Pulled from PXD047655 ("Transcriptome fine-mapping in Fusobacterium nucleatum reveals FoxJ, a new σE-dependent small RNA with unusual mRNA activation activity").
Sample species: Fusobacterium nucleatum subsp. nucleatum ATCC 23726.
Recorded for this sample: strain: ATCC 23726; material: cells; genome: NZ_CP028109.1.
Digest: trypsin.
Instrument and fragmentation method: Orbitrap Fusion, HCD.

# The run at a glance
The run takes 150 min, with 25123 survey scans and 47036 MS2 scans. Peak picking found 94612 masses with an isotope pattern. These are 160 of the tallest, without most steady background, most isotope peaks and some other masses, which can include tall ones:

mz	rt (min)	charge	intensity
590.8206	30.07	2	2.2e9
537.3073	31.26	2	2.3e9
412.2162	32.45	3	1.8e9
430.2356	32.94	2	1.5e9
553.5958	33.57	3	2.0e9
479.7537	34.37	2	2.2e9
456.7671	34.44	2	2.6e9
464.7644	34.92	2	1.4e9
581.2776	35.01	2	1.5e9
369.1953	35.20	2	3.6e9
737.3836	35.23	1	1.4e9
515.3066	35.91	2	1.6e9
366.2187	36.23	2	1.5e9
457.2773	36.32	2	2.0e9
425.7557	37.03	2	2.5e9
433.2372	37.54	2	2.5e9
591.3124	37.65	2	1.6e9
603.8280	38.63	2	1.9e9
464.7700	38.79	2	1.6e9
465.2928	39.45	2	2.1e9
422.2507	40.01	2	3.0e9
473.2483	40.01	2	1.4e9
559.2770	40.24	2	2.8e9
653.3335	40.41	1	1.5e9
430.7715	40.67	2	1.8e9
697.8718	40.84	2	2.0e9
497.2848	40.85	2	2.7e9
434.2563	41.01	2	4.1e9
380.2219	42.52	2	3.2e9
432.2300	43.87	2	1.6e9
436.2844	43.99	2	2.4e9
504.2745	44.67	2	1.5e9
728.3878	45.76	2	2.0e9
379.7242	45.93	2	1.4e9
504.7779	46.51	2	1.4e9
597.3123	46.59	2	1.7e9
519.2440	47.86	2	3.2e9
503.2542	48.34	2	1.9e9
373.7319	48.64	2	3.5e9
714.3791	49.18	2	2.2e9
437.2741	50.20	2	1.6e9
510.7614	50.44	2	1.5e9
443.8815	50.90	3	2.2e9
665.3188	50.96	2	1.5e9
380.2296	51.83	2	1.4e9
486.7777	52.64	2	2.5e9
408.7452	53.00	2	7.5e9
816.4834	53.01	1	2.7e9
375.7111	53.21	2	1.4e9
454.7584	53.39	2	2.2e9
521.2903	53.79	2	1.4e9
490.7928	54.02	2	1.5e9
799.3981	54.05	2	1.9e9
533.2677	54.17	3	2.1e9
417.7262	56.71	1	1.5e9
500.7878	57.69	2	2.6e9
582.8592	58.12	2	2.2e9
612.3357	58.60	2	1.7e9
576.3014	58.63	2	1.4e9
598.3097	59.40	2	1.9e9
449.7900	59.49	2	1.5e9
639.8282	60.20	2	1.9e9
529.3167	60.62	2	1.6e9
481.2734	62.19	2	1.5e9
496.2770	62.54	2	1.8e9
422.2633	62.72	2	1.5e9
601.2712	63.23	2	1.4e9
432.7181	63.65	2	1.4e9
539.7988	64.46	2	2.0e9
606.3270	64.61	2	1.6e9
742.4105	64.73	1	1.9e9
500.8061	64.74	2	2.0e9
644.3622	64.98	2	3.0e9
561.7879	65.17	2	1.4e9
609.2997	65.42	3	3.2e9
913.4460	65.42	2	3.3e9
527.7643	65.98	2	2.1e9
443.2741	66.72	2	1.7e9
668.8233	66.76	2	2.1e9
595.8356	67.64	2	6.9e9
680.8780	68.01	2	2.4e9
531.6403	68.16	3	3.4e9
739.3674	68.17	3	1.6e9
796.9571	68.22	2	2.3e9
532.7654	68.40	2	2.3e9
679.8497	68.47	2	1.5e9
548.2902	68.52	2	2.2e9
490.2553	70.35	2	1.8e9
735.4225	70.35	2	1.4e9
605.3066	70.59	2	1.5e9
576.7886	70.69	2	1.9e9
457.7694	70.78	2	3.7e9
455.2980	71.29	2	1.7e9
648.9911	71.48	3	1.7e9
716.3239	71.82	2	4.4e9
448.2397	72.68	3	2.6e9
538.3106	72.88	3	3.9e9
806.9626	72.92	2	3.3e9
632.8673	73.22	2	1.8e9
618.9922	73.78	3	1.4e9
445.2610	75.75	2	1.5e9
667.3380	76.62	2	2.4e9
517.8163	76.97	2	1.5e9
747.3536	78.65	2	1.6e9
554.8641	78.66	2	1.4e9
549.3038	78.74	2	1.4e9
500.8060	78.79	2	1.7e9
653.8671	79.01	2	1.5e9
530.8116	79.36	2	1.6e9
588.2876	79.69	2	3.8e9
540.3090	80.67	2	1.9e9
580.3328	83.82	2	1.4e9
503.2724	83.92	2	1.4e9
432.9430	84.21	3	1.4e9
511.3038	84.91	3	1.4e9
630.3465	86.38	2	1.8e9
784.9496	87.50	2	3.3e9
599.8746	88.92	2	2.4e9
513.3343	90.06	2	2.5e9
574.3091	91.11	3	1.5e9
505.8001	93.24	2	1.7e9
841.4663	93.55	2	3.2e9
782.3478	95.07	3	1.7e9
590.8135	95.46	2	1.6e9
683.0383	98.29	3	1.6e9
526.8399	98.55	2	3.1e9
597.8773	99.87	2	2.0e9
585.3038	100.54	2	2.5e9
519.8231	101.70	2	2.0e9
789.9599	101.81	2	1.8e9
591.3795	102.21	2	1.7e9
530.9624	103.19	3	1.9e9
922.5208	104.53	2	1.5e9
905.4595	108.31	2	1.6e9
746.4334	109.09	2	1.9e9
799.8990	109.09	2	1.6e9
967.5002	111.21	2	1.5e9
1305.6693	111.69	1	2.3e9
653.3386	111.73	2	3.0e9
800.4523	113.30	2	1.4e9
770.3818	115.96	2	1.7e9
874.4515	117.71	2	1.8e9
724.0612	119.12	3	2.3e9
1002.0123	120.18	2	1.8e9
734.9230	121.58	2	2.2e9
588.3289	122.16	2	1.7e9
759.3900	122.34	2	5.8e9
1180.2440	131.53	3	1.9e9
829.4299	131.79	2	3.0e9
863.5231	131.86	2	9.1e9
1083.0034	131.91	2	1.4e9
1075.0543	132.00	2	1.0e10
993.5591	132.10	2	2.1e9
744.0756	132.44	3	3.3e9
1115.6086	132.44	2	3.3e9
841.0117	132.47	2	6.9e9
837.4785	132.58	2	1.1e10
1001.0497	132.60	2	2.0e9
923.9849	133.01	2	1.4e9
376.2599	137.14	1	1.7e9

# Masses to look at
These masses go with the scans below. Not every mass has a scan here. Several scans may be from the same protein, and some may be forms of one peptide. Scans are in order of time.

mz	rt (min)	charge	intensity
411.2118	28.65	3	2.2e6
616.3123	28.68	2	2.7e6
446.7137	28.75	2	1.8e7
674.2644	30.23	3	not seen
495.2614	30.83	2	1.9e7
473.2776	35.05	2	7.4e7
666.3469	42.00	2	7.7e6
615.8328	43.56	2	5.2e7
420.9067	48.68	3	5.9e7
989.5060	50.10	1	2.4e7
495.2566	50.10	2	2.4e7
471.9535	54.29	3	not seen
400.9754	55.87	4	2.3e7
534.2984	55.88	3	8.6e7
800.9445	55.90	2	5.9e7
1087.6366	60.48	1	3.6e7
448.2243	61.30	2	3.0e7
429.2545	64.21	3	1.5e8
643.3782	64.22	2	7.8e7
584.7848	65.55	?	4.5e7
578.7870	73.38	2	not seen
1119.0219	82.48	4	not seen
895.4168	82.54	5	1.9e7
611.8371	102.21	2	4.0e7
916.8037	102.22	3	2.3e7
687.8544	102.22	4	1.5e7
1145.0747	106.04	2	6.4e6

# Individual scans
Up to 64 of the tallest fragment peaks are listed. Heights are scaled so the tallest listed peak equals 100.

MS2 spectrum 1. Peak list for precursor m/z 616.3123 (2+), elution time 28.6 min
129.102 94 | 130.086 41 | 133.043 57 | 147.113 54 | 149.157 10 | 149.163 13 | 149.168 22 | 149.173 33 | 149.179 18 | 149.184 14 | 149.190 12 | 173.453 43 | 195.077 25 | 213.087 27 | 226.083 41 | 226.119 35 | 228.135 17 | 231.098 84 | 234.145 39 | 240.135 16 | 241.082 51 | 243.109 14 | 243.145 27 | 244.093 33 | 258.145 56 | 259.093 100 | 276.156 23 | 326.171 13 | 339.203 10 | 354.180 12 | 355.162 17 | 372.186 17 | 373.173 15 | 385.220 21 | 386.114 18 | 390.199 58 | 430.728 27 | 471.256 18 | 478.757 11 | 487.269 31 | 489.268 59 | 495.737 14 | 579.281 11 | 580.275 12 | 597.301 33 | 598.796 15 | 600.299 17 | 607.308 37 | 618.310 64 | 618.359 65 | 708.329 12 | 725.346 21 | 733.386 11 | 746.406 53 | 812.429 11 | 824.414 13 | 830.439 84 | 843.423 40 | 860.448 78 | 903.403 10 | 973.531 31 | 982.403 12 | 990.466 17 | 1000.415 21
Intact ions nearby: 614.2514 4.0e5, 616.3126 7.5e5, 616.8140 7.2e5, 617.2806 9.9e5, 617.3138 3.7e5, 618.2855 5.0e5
Top hit: EEINKEVNEK
Match confidence: 99%
Annotated peaks:
  147.113 y1 +K
  276.156 y2 +E
  390.199 y3 +N
  489.268 y4 +V
  618.310 y5 +E
  746.406 y6 +K
  860.448 y7 +N
  430.728 y7^2
  973.531 y8 +I
  487.269 y8^2
  259.093 b2 +EE
  372.186 b6^2
  129.102 y1-H2O
  130.086 y1-NH3
  258.145 y2-H2O
  373.173 y3-NH3
  471.256 y4-H2O
  600.299 y5-H2O
  843.423 y7-NH3
  478.757 y8-NH3^2
  241.082 b2-H2O
  725.346 b6-H2O
  824.414 b7-H2O
  231.098 a2
  607.308 parent-H2O^2
  226.083 NE-H2O internal
  228.135 IN internal
  243.145 NK internal
  244.093 NE internal

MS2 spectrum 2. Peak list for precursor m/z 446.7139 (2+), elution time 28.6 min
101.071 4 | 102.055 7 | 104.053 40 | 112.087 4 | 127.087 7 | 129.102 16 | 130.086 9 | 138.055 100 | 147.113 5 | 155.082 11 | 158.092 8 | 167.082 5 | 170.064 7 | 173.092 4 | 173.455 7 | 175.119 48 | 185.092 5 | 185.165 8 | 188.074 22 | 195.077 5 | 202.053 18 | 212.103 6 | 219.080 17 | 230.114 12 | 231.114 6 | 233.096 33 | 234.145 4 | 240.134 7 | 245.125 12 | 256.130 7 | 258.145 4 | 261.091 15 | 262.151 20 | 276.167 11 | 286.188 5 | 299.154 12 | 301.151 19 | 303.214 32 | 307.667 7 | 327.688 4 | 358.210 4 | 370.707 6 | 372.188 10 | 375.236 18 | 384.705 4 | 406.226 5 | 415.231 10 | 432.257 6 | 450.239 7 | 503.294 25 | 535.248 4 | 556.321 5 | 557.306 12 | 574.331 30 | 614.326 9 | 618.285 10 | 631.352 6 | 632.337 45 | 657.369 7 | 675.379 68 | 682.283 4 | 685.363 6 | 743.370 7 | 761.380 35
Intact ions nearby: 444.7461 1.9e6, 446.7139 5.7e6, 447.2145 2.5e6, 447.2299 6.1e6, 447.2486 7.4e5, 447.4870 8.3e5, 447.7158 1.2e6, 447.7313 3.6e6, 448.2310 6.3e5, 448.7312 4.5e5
Top hit: MEENNKK
Match confidence: 95%
Annotated peaks:
  147.113 y1 +K
  503.294 y4 +NNK
  632.337 y5 +E
  761.380 y6 +E
  261.091 b2 +ME
  129.102 y1-H2O
  130.086 y1-NH3
  614.326 y5-H2O
  307.667 y5-H2O^2
  743.370 y6-H2O
  372.188 y6-H2O^2
  233.096 a2
  102.055 E immonium
  104.053 M immonium

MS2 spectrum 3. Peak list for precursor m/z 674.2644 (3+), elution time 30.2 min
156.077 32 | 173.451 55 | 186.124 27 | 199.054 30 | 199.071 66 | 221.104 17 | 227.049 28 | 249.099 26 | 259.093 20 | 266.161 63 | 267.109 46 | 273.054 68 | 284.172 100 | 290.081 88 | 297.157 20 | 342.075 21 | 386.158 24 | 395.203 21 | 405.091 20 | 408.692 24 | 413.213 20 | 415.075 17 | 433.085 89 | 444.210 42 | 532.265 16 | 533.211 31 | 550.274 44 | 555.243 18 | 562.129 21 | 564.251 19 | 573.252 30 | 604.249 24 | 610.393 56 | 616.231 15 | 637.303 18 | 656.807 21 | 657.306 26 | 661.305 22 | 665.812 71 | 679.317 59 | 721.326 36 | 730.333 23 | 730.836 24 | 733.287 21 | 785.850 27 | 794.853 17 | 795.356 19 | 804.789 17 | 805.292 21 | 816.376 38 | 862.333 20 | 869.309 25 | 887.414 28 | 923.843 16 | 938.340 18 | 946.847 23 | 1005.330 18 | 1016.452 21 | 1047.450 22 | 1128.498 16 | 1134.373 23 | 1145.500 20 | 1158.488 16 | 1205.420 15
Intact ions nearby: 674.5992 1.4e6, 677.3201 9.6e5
Top hit: C(pyrocam)EC(cam)EEGKEEAHEHEHK
Match confidence: 75%
Annotated peaks:
  284.172 y2 +HK
  413.213 y3 +E
  550.274 y4 +H
  679.317 y5 +E
  816.376 y6 +H
  408.692 y6^2
  887.414 y7 +A
  444.210 y7^2
  1016.452 y8 +E
  1145.500 y9 +E
  573.252 y9^2
  637.303 y10^2 +K
  665.812 y11^2 +G
  730.333 y12^2 +E
  794.853 y13^2 +E
  273.054 b2 +C(pyrocam)E
  433.085 b3 +C(cam)
  562.129 b4 +E
  1005.330 b8
  1134.373 b9 +E
  1205.420 b10 +A
  804.789 b13^2 +HEH
  869.309 b14^2 +E
  266.161 y2-H2O
  395.203 y3-H2O
  532.265 y4-H2O
  661.305 y5-H2O
  564.251 y9-H2O^2
  656.807 y11-H2O^2
  721.326 y12-H2O^2
  785.850 y13-H2O^2
  415.075 b3-H2O
  405.091 a3
  186.124 GK internal
  249.099 HE-H2O internal
  259.093 EE internal
  267.109 HE internal
  290.081 EC(cam) internal
  533.211 HEHE internal
  657.306 y11-H2O^2 13C
  730.836 y12^2 13C
  795.356 y13^2 13C
  805.292 b13^2 13C

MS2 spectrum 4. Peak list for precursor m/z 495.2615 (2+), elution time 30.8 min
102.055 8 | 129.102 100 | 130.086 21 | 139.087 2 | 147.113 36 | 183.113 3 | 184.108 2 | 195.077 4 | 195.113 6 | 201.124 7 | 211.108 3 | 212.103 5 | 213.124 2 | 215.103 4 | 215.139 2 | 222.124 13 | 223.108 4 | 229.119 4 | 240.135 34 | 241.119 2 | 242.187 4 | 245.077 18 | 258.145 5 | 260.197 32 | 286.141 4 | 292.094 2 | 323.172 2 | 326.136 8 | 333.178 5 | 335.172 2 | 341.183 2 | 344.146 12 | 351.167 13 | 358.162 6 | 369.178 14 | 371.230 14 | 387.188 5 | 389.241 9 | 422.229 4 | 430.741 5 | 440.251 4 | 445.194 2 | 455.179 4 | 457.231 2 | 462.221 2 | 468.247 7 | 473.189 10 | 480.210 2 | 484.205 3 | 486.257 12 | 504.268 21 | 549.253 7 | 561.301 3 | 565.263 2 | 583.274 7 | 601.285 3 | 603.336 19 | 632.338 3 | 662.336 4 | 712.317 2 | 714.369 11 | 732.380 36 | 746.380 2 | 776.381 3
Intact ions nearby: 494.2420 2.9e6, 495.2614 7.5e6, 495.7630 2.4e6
Top hit: EKEVDELK
Match confidence: 99%
Annotated peaks:
  147.113 y1 +K
  260.197 y2 +L
  389.241 y3 +E
  504.268 y4 +D
  603.336 y5 +V
  732.380 y6 +E
  430.741 y7^2 +K
  258.145 b2 +EK
  387.188 b3 +E
  486.257 b4 +V
  601.285 b5 +D
  129.102 y1-H2O
  130.086 y1-NH3
  242.187 y2-H2O
  371.230 y3-H2O
  714.369 y6-H2O
  422.229 y7-NH3^2
  240.135 b2-H2O
  241.119 b2-NH3
  369.178 b3-H2O
  468.247 b4-H2O
  583.274 b5-H2O
  712.317 b6-H2O
  102.055 a1
  201.124 EV-CO internal
  211.108 EV-H2O internal
  215.103 VD internal
  229.119 EV internal
  245.077 DE internal
  326.136 EVD-H2O internal
  344.146 EVD internal
  358.162 DEL internal
  457.231 VDEL internal
  473.189 EVDE internal
Likely co-fragmented peptide: NPNLSEGEK (2+, m/z 494.24): b2 212.103, y3 333.178, y4 462.221, y5 549.253, y6 662.336, y7 776.381

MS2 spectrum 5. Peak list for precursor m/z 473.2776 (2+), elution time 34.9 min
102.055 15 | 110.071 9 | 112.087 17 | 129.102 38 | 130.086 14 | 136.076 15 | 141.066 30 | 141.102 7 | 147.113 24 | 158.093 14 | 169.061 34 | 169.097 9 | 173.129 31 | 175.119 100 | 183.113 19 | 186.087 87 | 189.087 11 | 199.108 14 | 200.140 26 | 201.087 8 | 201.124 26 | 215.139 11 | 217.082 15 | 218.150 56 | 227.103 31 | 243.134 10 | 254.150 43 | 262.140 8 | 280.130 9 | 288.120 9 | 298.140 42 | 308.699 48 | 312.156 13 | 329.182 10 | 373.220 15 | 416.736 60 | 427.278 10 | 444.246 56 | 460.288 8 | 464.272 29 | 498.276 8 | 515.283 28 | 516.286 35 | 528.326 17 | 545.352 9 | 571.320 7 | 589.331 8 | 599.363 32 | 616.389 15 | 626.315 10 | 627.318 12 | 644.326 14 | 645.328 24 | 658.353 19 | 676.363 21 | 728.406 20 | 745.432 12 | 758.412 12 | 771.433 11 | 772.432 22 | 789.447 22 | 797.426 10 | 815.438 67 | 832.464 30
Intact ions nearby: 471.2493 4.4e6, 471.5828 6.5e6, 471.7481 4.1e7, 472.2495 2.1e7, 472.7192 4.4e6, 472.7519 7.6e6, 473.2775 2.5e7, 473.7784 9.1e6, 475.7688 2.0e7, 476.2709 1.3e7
Top hit: ISEATLRR
Match confidence: 99%
Annotated peaks:
  175.119 y1 +R
  545.352 y4 +TLR
  616.389 y5 +A
  308.699 y5^2
  745.432 y6 +E
  373.220 y6^2
  832.464 y7 +S
  416.736 y7^2
  201.124 b2 +IS
  771.433 b7
  158.093 y1-NH3
  427.278 y3-NH3
  528.326 y4-NH3
  599.363 y5-NH3
  728.406 y6-NH3
  815.438 y7-NH3
  183.113 b2-H2O
  312.156 b3-H2O
  173.129 a2
  464.272 parent-H2O^2
  288.120 SEA internal
  102.055 E immonium
  112.087 R-NH3 immonium

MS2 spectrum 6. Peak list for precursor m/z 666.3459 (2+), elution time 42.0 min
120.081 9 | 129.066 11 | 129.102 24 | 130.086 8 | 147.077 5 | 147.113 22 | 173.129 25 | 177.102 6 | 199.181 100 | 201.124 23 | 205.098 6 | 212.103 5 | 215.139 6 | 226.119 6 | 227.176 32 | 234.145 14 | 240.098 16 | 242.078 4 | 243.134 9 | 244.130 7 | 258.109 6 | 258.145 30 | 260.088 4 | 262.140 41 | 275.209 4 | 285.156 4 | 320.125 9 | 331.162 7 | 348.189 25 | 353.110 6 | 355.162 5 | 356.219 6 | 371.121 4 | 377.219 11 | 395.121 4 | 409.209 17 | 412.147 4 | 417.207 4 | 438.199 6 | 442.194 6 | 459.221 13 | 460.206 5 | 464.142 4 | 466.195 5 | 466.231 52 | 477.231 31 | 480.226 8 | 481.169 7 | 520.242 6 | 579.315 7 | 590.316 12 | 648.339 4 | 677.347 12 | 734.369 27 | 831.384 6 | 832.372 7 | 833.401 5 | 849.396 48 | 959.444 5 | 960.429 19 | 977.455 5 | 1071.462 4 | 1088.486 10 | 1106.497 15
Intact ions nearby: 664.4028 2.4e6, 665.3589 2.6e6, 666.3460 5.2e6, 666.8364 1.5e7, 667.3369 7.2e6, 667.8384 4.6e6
Top hit: LIEQNGSIENSK
Match confidence: 99%
Annotated peaks:
  147.113 y1 +K
  234.145 y2 +S
  348.189 y3 +N
  477.231 y4 +E
  590.316 y5 +I
  677.347 y6 +S
  734.369 y7 +G
  227.176 b2 +LI
  356.219 b3 +E
  129.102 y1-H2O
  130.086 y1-NH3
  331.162 y3-NH3
  459.221 y4-H2O
  460.206 y4-NH3
  831.384 y8-NH3
  959.444 y9-NH3
  480.226 y9-NH3^2
  1088.486 y10-NH3
  199.181 a2
  173.129 SI-CO internal
  201.124 SI internal
  215.139 IE-CO internal
  240.098 EQ-H2O internal
  243.134 IE internal
  258.109 EQ internal
  258.145 GSI internal

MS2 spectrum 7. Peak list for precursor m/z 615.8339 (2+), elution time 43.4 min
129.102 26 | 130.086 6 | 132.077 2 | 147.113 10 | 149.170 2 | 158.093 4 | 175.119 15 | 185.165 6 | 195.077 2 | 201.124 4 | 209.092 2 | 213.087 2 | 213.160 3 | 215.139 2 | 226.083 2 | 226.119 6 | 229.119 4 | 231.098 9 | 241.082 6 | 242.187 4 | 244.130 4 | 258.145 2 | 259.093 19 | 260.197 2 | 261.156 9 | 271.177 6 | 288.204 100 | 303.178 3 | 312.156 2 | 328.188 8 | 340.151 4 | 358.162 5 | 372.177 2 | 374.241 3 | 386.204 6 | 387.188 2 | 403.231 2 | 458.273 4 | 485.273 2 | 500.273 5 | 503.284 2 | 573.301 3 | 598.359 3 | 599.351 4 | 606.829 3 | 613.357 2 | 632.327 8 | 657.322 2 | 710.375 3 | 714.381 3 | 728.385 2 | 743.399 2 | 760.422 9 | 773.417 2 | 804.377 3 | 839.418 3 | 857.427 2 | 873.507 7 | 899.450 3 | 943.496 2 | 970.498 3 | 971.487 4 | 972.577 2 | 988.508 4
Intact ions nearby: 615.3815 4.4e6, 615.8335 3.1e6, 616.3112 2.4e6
Top hit: EEVLKEEINK
Match confidence: 99%
Annotated peaks:
  147.113 y1 +K
  261.156 y2 +N
  374.241 y3 +I
  503.284 y4 +E
  632.327 y5 +E
  760.422 y6 +K
  873.507 y7 +L
  972.577 y8 +V
  259.093 b2 +EE
  358.162 b3 +V
  728.385 b6 +LKE
  857.427 b7 +E
  129.102 y1-H2O
  130.086 y1-NH3
  244.130 y2-NH3
  485.273 y4-H2O
  743.399 y6-NH3
  241.082 b2-H2O
  340.151 b3-H2O
  710.375 b6-H2O
  839.418 b7-H2O
  231.098 a2
  606.829 parent-H2O^2
  372.177 EEI internal
  387.188 KEE internal
  500.273 LKEE internal

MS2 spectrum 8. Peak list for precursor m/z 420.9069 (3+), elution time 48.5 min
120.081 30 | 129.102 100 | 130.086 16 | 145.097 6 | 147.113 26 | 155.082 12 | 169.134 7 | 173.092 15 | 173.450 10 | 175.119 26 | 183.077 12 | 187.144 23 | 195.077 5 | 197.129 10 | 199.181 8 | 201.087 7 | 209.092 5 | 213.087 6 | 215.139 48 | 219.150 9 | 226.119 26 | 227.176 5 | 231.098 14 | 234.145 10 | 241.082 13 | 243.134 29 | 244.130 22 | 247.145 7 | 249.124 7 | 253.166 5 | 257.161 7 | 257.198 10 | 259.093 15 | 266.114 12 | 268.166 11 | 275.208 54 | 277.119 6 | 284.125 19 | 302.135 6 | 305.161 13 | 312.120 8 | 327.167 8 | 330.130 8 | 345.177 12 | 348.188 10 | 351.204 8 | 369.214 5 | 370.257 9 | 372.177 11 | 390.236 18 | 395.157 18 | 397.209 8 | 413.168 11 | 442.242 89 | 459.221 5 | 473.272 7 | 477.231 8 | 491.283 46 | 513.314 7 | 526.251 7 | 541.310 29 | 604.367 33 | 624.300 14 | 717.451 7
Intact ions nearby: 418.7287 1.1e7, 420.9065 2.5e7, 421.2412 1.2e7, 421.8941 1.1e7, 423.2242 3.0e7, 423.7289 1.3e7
Top hit: LEEATIITDKK
Match confidence: 99%
Annotated peaks:
  147.113 y1 +K
  275.208 y2 +K
  390.236 y3 +D
  491.283 y4 +T
  604.367 y5 +I
  717.451 y6 +I
  243.134 b2 +LE
  372.177 b3 +E
  129.102 y1-H2O
  130.086 y1-NH3
  257.198 y2-H2O
  473.272 y4-H2O
  526.251 b5-H2O
  215.139 a2
  284.125 EAT-H2O internal
  302.135 EAT internal
  312.120 EEA-H2O internal
  327.167 TDK-H2O internal
  330.130 EEA internal
  345.177 TDK internal
Likely co-fragmented peptide: LRGDVVFENSK (3+, m/z 421.90): y2 234.145, y3 348.188, b4 442.242, y4 477.231, b5 541.310, y5 624.300

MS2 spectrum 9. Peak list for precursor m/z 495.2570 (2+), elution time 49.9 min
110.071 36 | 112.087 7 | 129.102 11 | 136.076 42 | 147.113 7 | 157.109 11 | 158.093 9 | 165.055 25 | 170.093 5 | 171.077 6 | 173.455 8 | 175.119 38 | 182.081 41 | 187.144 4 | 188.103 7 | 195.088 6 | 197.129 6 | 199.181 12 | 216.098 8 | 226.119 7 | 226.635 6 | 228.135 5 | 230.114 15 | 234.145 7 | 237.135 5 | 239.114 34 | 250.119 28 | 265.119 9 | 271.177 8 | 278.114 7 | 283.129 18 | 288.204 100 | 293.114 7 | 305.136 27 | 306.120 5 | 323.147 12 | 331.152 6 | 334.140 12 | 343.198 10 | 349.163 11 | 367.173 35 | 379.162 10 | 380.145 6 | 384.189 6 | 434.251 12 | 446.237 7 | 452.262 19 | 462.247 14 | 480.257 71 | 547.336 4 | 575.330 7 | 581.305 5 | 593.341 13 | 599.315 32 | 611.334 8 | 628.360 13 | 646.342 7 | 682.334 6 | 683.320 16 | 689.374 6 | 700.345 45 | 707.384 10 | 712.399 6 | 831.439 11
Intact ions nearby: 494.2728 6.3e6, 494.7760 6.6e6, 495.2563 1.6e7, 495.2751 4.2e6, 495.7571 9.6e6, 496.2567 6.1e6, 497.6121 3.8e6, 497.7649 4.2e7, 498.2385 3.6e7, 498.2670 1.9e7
Top hit: HTQIINTY
Match confidence: 99%
Annotated peaks:
  182.081 y1 +Y
  283.129 y2 +T
  239.114 b2 +HT
  367.173 b3 +Q
  480.257 b4 +I
  593.341 b5 +I
  707.384 b6 +N
  265.119 y2-H2O
  379.162 y3-H2O
  380.145 y3-NH3
  349.163 b3-H2O
  462.247 b4-H2O
  575.330 b5-H2O
  689.374 b6-H2O
  452.262 a4
  343.198 TQI internal
  110.071 H immonium
  136.076 Y immonium

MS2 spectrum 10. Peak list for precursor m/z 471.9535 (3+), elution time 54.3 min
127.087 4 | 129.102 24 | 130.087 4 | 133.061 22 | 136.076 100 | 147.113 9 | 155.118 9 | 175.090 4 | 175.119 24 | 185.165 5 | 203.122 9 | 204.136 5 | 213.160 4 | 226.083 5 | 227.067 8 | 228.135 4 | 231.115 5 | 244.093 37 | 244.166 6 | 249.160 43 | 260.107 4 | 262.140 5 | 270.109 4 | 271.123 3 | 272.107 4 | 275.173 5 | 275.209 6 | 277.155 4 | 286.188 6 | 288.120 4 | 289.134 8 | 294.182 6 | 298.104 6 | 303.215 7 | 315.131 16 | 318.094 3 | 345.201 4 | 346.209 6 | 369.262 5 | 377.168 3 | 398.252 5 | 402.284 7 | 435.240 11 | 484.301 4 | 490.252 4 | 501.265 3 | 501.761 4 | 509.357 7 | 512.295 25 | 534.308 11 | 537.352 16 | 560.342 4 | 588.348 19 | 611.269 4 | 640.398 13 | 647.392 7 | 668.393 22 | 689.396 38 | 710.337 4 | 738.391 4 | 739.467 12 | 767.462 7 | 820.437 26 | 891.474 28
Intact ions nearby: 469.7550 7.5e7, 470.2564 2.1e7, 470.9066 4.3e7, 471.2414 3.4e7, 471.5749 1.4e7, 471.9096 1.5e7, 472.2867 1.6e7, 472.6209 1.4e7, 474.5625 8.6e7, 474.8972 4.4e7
Top hit: VIRPAMVIVC(cam)KK
Match confidence: 90%
Annotated peaks:
  147.113 y1 +K
  275.209 y2 +K
  435.240 y3 +C(cam)
  534.308 y4 +V
  647.392 y5 +I
  213.160 b2 +VI
  369.262 b3 +R
  537.352 b5 +PA
  668.393 b6 +M
  767.462 b7 +V
  129.102 y1-H2O
  130.087 y1-NH3
  185.165 a2
  509.357 a5
  640.398 a6
  739.467 a7

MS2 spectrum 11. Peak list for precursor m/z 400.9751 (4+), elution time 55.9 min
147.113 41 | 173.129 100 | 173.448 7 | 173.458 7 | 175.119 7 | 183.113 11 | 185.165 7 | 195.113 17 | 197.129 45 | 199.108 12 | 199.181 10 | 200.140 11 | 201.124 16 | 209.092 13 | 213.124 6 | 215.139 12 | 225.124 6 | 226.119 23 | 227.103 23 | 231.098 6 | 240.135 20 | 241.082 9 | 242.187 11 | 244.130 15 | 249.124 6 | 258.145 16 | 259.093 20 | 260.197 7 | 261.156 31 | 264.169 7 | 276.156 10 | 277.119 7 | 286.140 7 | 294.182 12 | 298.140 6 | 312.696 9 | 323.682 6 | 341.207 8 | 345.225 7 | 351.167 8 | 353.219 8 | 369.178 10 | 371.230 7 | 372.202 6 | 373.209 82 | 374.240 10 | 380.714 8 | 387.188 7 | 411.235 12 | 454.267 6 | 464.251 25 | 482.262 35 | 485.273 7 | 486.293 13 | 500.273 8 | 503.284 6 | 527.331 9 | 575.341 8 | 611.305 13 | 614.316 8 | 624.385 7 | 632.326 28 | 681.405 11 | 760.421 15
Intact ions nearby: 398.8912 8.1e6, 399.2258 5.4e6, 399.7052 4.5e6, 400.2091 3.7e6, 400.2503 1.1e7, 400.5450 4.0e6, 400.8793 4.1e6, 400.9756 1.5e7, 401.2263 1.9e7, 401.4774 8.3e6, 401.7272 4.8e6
Compared with scan 7, this peptide measures about 370.22 Da heavier. The peaks in common include that scan's y1, y2, y3, y4, y5 and y6.
Top hit: EIKEEVLKEEINK
Match confidence: 95%
Annotated peaks:
  147.113 y1 +K
  261.156 y2 +N
  374.240 y3 +I
  503.284 y4 +E
  632.326 y5 +E
  760.421 y6 +K
  380.714 y6^2
  371.230 b3 +EIK
  500.273 b4 +E
  244.130 y2-NH3
  485.273 y4-H2O
  372.202 y6-NH3^2
  225.124 b2-H2O
  353.219 b3-H2O
  482.262 b4-H2O
  611.305 b5-H2O
  215.139 a2
  369.178 KEE-H2O internal
  387.188 KEE internal

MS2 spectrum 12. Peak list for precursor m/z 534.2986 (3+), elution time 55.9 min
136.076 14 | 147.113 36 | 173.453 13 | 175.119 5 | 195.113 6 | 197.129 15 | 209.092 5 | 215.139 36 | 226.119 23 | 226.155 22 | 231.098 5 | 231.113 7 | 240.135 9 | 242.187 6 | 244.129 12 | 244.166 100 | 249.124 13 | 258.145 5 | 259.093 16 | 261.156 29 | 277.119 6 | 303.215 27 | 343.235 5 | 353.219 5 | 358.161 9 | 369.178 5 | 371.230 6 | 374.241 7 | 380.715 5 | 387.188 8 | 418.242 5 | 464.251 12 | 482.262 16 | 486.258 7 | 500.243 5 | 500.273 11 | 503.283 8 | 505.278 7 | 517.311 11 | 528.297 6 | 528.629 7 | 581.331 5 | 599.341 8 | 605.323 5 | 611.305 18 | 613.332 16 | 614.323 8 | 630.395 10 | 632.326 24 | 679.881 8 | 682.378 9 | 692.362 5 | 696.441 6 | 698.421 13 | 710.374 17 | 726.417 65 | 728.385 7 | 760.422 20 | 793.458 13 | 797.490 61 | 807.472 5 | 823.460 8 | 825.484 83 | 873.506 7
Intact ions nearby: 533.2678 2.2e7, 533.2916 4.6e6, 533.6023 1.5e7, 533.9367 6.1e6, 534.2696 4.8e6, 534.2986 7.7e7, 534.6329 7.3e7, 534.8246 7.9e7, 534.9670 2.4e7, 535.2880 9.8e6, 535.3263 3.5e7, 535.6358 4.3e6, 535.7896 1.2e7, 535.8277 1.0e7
Same neutral mass as scan 11, in a different charge state and at about the same time. Recurring here: that scan's b4, y1, y2, y3, y4, y5, y6 and y6^2.
Top hit: EIKEEVLKEEINK
Match confidence: 99%
Annotated peaks:
  147.113 y1 +K
  261.156 y2 +N
  374.241 y3 +I
  503.283 y4 +E
  632.326 y5 +E
  760.422 y6 +K
  380.715 y6^2
  873.506 y7 +L
  679.881 y11^2
  371.230 b3 +EIK
  500.273 b4 +E
  728.385 b6 +EV
  614.323 b10^2
  244.129 y2-NH3
  486.258 y4-NH3
  353.219 b3-H2O
  482.262 b4-H2O
  611.305 b5-H2O
  710.374 b6-H2O
  823.460 b7-H2O
  605.323 b10-H2O^2
  215.139 a2
  343.235 a3
  528.297 parent-H2O^3
  358.161 EEV internal
  369.178 KEE-H2O internal
  387.188 KEE internal
  528.629 parent-H2O^3 13C
Likely co-fragmented peptide: EFYIVDKR (2+, m/z 535.29): y1 175.119, b2 277.119, y2 303.215, y3 418.242, y4 517.311, y5 630.395, y6 793.458

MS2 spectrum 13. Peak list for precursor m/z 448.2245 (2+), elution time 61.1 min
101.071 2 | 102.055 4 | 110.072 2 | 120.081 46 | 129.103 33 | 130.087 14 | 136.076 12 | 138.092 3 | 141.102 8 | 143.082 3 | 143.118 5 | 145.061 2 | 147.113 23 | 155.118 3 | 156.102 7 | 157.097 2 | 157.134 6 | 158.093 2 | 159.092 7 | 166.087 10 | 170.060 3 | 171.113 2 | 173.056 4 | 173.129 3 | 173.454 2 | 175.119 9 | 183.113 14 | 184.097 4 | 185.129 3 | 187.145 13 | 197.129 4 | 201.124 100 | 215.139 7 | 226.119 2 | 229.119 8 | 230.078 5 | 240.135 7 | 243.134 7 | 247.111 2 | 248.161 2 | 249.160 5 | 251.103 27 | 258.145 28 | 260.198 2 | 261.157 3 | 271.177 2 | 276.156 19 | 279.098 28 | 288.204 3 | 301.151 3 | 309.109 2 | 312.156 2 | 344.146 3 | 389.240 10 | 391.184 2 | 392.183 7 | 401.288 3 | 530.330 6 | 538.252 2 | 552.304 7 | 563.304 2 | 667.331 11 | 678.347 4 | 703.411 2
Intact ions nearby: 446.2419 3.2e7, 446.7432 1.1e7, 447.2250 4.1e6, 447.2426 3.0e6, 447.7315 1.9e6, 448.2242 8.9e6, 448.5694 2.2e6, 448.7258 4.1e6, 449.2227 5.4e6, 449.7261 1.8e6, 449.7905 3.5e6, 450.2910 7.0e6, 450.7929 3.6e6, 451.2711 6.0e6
Top hit: DLDYLEK
Match confidence: 99%
Annotated peaks:
  147.113 y1 +K
  276.156 y2 +E
  389.240 y3 +L
  552.304 y4 +Y
  667.331 y5 +D
  229.119 b2 +DL
  344.146 b3 +D
  129.103 y1-H2O
  130.087 y1-NH3
  258.145 y2-H2O
  201.124 a2
  215.139 LE-CO internal
  243.134 LE internal
  251.103 DY-CO internal
  279.098 DY internal
  392.183 LDY internal
  102.055 E immonium
  136.076 Y immonium

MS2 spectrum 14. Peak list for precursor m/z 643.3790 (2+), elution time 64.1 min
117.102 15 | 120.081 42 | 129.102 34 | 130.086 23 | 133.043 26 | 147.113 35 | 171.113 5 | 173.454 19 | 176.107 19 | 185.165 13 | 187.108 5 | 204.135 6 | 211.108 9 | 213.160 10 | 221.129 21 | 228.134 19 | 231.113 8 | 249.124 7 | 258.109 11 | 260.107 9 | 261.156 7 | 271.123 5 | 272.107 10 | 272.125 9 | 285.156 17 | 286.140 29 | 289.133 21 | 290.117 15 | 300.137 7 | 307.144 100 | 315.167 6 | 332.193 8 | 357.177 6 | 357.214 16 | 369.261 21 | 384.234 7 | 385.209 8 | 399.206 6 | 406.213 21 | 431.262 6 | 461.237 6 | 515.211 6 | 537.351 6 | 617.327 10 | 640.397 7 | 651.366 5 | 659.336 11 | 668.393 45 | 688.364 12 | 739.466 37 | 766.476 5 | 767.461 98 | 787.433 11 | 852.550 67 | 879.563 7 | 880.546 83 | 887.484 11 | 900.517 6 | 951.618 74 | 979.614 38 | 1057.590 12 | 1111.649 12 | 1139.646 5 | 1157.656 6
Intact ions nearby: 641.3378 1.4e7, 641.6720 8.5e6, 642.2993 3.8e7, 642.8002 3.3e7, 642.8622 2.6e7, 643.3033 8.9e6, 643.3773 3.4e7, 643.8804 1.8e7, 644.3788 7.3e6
Compared with scan 10, this peptide measures about 128.10 Da lighter. Recurring here: that scan's b2, b3, b5, b6, b7 and y1. Shifted by that mass: scan 10's y3 to 307.144 (y2 here), y4 to 406.213 (y3 here).
Top hit: VIRPAMVIVC(cam)K
Match confidence: 99%
Annotated peaks:
  147.113 y1 +K
  307.144 y2 +C(cam)
  406.213 y3 +V
  213.160 b2 +VI
  369.261 b3 +R
  537.351 b5 +PA
  668.393 b6 +M
  767.461 b7 +V
  384.234 b7^2
  880.546 b8 +I
  979.614 b9 +V
  1139.646 b10 +C(cam)
  129.102 y1-H2O
  130.086 y1-NH3
  289.133 y2-H2O
  290.117 y2-NH3
  651.366 b6-NH3
  185.165 a2
  640.397 a6
  739.466 a7
  852.550 a8
  951.618 a9
  1111.649 a10
  260.107 VC(cam) internal
  300.137 PAM internal
  399.206 PAMV internal
  133.043 C(cam) immonium
Likely co-fragmented peptide: IGDVIVAGEVQGK (2+, m/z 642.86): b2 171.113, y2 204.135, b3 286.140, y3 332.193, b4 385.209, y4 431.262, y6 617.327, y7 688.364, y8 787.433, y9 900.517

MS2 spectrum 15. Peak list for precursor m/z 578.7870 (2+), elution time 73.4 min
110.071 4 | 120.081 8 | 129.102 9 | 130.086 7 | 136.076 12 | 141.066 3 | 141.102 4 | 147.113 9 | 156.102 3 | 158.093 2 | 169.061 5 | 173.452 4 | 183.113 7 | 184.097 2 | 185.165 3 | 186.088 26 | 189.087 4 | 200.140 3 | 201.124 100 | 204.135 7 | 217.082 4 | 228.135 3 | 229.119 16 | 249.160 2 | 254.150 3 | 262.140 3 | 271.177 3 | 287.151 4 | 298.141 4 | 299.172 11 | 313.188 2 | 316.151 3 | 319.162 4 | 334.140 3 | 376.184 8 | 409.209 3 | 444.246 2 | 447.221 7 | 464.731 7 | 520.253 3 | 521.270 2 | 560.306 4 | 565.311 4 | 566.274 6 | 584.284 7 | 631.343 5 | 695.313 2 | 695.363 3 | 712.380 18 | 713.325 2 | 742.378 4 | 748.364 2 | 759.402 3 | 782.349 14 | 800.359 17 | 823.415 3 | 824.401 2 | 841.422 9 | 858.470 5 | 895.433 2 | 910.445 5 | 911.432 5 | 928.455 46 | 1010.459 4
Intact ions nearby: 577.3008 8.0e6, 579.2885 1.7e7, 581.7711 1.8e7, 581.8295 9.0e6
Top hit: DLSEFRFDK
Match confidence: 99%
Annotated peaks:
  147.113 y1 +K
  262.140 y2 +D
  409.209 y3 +F
  565.311 y4 +R
  712.380 y5 +F
  841.422 y6 +E
  928.455 y7 +S
  464.731 y7^2
  521.270 y8^2 +L
  229.119 b2 +DL
  316.151 b3 +S
  748.364 b6 +EFR
  895.433 b7 +F
  1010.459 b8 +D
  129.102 y1-H2O
  130.086 y1-NH3
  823.415 y6-H2O
  824.401 y6-NH3
  910.445 y7-H2O
  911.432 y7-NH3
  298.141 b3-H2O
  201.124 a2
  189.087 SE-CO internal
  217.082 SE internal
  520.253 SEFR internal
  566.274 FRFD internal
  120.081 F immonium

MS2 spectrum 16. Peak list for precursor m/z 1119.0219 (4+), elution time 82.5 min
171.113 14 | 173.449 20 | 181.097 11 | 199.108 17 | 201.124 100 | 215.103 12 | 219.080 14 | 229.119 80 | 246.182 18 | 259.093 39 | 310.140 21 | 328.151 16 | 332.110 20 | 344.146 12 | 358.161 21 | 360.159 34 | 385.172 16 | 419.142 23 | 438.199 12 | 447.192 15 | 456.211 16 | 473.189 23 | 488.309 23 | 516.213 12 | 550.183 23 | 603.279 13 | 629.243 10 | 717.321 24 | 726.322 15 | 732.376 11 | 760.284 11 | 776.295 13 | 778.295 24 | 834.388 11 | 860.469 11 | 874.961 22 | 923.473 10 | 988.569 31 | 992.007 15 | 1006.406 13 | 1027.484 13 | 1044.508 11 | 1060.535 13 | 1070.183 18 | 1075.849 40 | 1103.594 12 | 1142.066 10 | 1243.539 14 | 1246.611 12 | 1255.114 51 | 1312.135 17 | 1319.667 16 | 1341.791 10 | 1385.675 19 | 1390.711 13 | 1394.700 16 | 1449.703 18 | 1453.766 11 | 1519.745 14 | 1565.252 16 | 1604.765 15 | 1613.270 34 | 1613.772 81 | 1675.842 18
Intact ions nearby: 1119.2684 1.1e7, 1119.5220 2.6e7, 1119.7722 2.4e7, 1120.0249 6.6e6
Top hit: DIMSSEDVEEIPTEGAFNPEYHHAVGVEASEDKKEDEIVK
Match confidence: 99%
Annotated peaks:
  246.182 y2 +VK
  488.309 y4 +EI
  732.376 y6 +ED
  860.469 y7 +K
  988.569 y8 +K
  1103.594 y9 +D
  1319.667 y11 +SE
  1390.711 y12 +A
  1519.745 y13 +E
  1675.842 y15 +GV
  923.473 y17^2 +AV
  992.007 y18^2 +H
  1060.535 y19^2 +H
  1142.066 y20^2 +Y
  1255.114 y22^2 +PE
  1312.135 y23^2 +N
  1385.675 y24^2 +F
  1449.703 y26^2 +GA
  1613.270 y29^2 +PTE
  1075.849 y29^3
  229.119 b2 +DI
  360.159 b3 +M
  447.192 b4 +S
  778.295 b7 +SED
  1006.406 b9 +VE
  1246.611 y22-NH3^2
  1604.765 y29-NH3^2
  516.213 b5-H2O
  760.284 b7-H2O
  201.124 a2
  171.113 AV internal
  181.097 PT-H2O internal
  199.108 PT internal
  215.103 DV internal
  219.080 MS internal
  259.093 EE internal
  310.140 PTE-H2O internal
  328.151 PTE internal
  332.110 SED internal
  344.146 EDV internal
  358.161 VEE internal
  385.172 PTEG internal
  419.142 SSED internal
  456.211 PTEGA internal
  473.189 EDVE internal
  603.279 PTEGAF internal
  1613.772 y29^2 13C

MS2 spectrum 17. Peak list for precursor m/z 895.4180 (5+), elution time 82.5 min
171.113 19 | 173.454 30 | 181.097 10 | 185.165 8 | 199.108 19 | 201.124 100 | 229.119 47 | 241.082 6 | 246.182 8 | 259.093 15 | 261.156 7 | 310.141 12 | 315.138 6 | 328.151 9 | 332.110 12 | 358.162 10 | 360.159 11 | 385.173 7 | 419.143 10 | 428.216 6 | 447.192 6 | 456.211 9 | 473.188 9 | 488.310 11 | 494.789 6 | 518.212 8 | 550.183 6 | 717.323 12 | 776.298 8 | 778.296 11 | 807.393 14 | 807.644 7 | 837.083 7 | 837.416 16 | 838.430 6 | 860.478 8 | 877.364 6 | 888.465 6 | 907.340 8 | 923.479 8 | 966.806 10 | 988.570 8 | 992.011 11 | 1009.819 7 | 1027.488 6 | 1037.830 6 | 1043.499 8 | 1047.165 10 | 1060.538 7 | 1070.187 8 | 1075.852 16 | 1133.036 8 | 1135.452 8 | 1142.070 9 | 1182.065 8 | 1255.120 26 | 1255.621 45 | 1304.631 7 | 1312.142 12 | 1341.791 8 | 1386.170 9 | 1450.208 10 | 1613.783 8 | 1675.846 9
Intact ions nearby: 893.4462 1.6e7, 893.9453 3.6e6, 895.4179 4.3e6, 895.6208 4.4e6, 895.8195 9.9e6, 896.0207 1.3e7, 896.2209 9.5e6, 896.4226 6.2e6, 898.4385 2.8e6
Same neutral mass as scan 16, in a different charge state and at about the same time. Shared peaks include scan 16's y15, y17^2, y18^2, y19^2, y20^2, y22^2, y23^2 and y29^3.
Top hit: DIMSSEDVEEIPTEGAFNPEYHHAVGVEASEDKKEDEIVK
Match confidence: 99%
Annotated peaks:
  246.182 y2 +VK
  488.310 y4 +EI
  860.478 y7 +KED
  988.570 y8 +K
  494.789 y8^2
  1675.846 y15
  838.430 y15^2
  923.479 y17^2 +AV
  992.011 y18^2 +H
  1060.538 y19^2 +H
  1142.070 y20^2 +Y
  1255.120 y22^2 +PE
  837.083 y22^3
  1312.142 y23^2 +N
  966.806 y26^3 +GAF
  1009.819 y27^3 +E
  1043.499 y28^3 +T
  1075.852 y29^3 +P
  229.119 b2 +DI
  360.159 b3 +M
  447.192 b4 +S
  778.296 b7 +SED
  877.364 b8 +V
  1135.452 b10 +EE
  201.124 a2
  171.113 AV internal
  181.097 PT-H2O internal
  199.108 PT internal
  241.082 EE-H2O internal
  259.093 EE internal
  310.141 PTE-H2O internal
  328.151 PTE internal
  332.110 SED internal
  358.162 VEE internal
  385.173 PTEG internal
  419.143 SSED internal
  456.211 PTEGA internal
  473.188 EDVE internal
  837.416 y22^3 13C
  1255.621 y22^2 13C

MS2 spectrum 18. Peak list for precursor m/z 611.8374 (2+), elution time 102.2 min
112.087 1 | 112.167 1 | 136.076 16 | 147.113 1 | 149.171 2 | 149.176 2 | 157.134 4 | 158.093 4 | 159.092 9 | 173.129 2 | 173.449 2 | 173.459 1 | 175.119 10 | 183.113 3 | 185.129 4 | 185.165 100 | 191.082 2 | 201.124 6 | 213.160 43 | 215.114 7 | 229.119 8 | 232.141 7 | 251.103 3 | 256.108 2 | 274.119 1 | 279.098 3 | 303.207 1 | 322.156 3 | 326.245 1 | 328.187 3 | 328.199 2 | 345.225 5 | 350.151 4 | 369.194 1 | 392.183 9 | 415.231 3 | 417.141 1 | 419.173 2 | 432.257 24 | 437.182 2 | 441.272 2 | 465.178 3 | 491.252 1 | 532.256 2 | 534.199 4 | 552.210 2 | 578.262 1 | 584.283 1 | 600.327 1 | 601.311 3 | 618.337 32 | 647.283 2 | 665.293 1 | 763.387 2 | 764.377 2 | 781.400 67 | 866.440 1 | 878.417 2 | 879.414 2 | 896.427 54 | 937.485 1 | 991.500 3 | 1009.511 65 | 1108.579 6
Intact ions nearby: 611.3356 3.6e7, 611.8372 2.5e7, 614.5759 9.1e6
Top hit: unknown
Part of the spectrum fits: LVIDYWSLGR (2+, m/z 611.34): y1 175.119, b2 213.160, y2 232.141, b3 326.245, y3 345.225, y4 432.257, b4 441.272, y5 618.337, y6 781.400, y7 896.427, y8 1009.511, y9 1108.579

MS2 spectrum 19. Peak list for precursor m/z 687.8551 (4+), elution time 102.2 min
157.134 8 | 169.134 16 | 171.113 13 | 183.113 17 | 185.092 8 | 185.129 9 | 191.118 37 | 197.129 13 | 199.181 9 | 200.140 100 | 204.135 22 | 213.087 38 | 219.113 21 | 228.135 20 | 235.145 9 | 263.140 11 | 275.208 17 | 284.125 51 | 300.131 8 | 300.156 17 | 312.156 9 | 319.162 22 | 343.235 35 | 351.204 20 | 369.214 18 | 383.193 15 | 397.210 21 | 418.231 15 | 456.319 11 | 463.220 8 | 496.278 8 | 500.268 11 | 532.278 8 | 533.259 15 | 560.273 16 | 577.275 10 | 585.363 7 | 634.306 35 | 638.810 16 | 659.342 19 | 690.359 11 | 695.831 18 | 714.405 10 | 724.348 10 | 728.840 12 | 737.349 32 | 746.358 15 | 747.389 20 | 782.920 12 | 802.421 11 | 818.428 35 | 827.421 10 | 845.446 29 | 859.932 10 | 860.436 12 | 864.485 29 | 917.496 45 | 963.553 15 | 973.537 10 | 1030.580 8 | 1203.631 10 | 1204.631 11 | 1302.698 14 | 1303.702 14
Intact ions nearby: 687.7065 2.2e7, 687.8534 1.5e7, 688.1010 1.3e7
Top hit: NIPNGVAHIHSTFNNTIVAITDVDGK with an M+1 precursor
Match confidence: 90%
Annotated peaks:
  204.135 y2 +GK
  319.162 y3 +D
  418.231 y4 +V
  533.259 y5 +D
  634.306 y6 +T
  747.389 y7 +I
  818.428 y8 +A
  917.496 y9 +V
  1030.580 y10 +I
  228.135 b2 +NI
  200.140 a2

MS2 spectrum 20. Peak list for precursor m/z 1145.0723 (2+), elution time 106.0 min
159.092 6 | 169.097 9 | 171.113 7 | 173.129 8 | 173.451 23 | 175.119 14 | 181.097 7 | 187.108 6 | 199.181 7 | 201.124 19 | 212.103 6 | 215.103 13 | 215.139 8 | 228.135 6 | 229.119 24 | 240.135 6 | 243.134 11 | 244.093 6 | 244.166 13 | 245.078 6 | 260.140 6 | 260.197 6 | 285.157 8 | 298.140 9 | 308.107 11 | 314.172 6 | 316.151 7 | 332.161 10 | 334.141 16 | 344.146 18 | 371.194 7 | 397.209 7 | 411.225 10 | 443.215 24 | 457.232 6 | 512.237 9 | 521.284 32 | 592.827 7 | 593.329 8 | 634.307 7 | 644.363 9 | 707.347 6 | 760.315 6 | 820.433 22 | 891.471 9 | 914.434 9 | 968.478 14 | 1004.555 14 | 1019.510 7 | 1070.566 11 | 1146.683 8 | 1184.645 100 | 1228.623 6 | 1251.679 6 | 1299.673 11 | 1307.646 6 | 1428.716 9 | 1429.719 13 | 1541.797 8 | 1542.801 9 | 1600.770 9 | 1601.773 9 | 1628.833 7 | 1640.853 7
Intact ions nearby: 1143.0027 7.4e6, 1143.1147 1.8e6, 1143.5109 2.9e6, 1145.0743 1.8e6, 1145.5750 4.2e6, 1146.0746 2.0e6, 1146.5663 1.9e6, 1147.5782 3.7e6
Top hit: unidentified

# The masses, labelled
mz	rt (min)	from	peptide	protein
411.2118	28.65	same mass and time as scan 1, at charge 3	EEINKEVNEK	grpE
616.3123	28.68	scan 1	EEINKEVNEK	grpE
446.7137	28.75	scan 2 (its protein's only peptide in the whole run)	MEENNKK	TetR/AcrR family transcriptional regulator (A0A3P1VSB1) (rests on one peptide)
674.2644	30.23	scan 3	C(pyrocam)EC(cam)EEGKEEAHEHEHK (uncertain)	a variant or close relative of grpE, if the peptide is right
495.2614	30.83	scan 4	EKEVDELK	grpE
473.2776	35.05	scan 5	ISEATLRR	lacR
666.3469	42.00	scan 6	LIEQNGSIENSK	lacR
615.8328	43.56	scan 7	EEVLKEEINK	grpE
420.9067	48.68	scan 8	LEEATIITDKK	lacR
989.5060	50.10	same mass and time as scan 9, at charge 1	HTQIINTY	lacR
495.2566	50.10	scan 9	HTQIINTY	lacR
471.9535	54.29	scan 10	VIRPAMVIVC(cam)KK	grpE
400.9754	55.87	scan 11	EIKEEVLKEEINK	grpE
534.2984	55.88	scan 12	EIKEEVLKEEINK	grpE
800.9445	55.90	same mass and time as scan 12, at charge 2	EIKEEVLKEEINK	grpE
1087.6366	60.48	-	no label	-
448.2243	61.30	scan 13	DLDYLEK	lacR
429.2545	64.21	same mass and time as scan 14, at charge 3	VIRPAMVIVC(cam)K	grpE
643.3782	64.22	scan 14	VIRPAMVIVC(cam)K	grpE
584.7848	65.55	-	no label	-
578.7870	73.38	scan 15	DLSEFRFDK	lacR
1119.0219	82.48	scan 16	DIMSSEDVEEIPTEGAFNPEYHHAVGVEASEDKKEDEIVK	a variant or close relative of grpE
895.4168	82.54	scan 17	DIMSSEDVEEIPTEGAFNPEYHHAVGVEASEDKKEDEIVK	a variant or close relative of grpE
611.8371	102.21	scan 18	no label	-
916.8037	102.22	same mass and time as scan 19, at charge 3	NIPNGVAHIHSTFNNTIVAITDVDGK with an M+1 precursor	rpsK
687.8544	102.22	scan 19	NIPNGVAHIHSTFNNTIVAITDVDGK with an M+1 precursor	rpsK
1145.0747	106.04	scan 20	no label	-

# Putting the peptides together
- Scans 1, 4, 7, 10, 11, 12, 14, 16 and 17: 7 peptides of Protein GrpE (grpE, Q8RH07) or of its close relatives. Scan 3 may belong here too.
- Scans 5, 6, 8, 9, 13 and 15: 6 peptides of Transcriptional regulator, DeoR family (lacR, D5RB96). These scans cover residues 13-24, 31-45, 157-165, 219-229 and 238-245 of its 245 residues.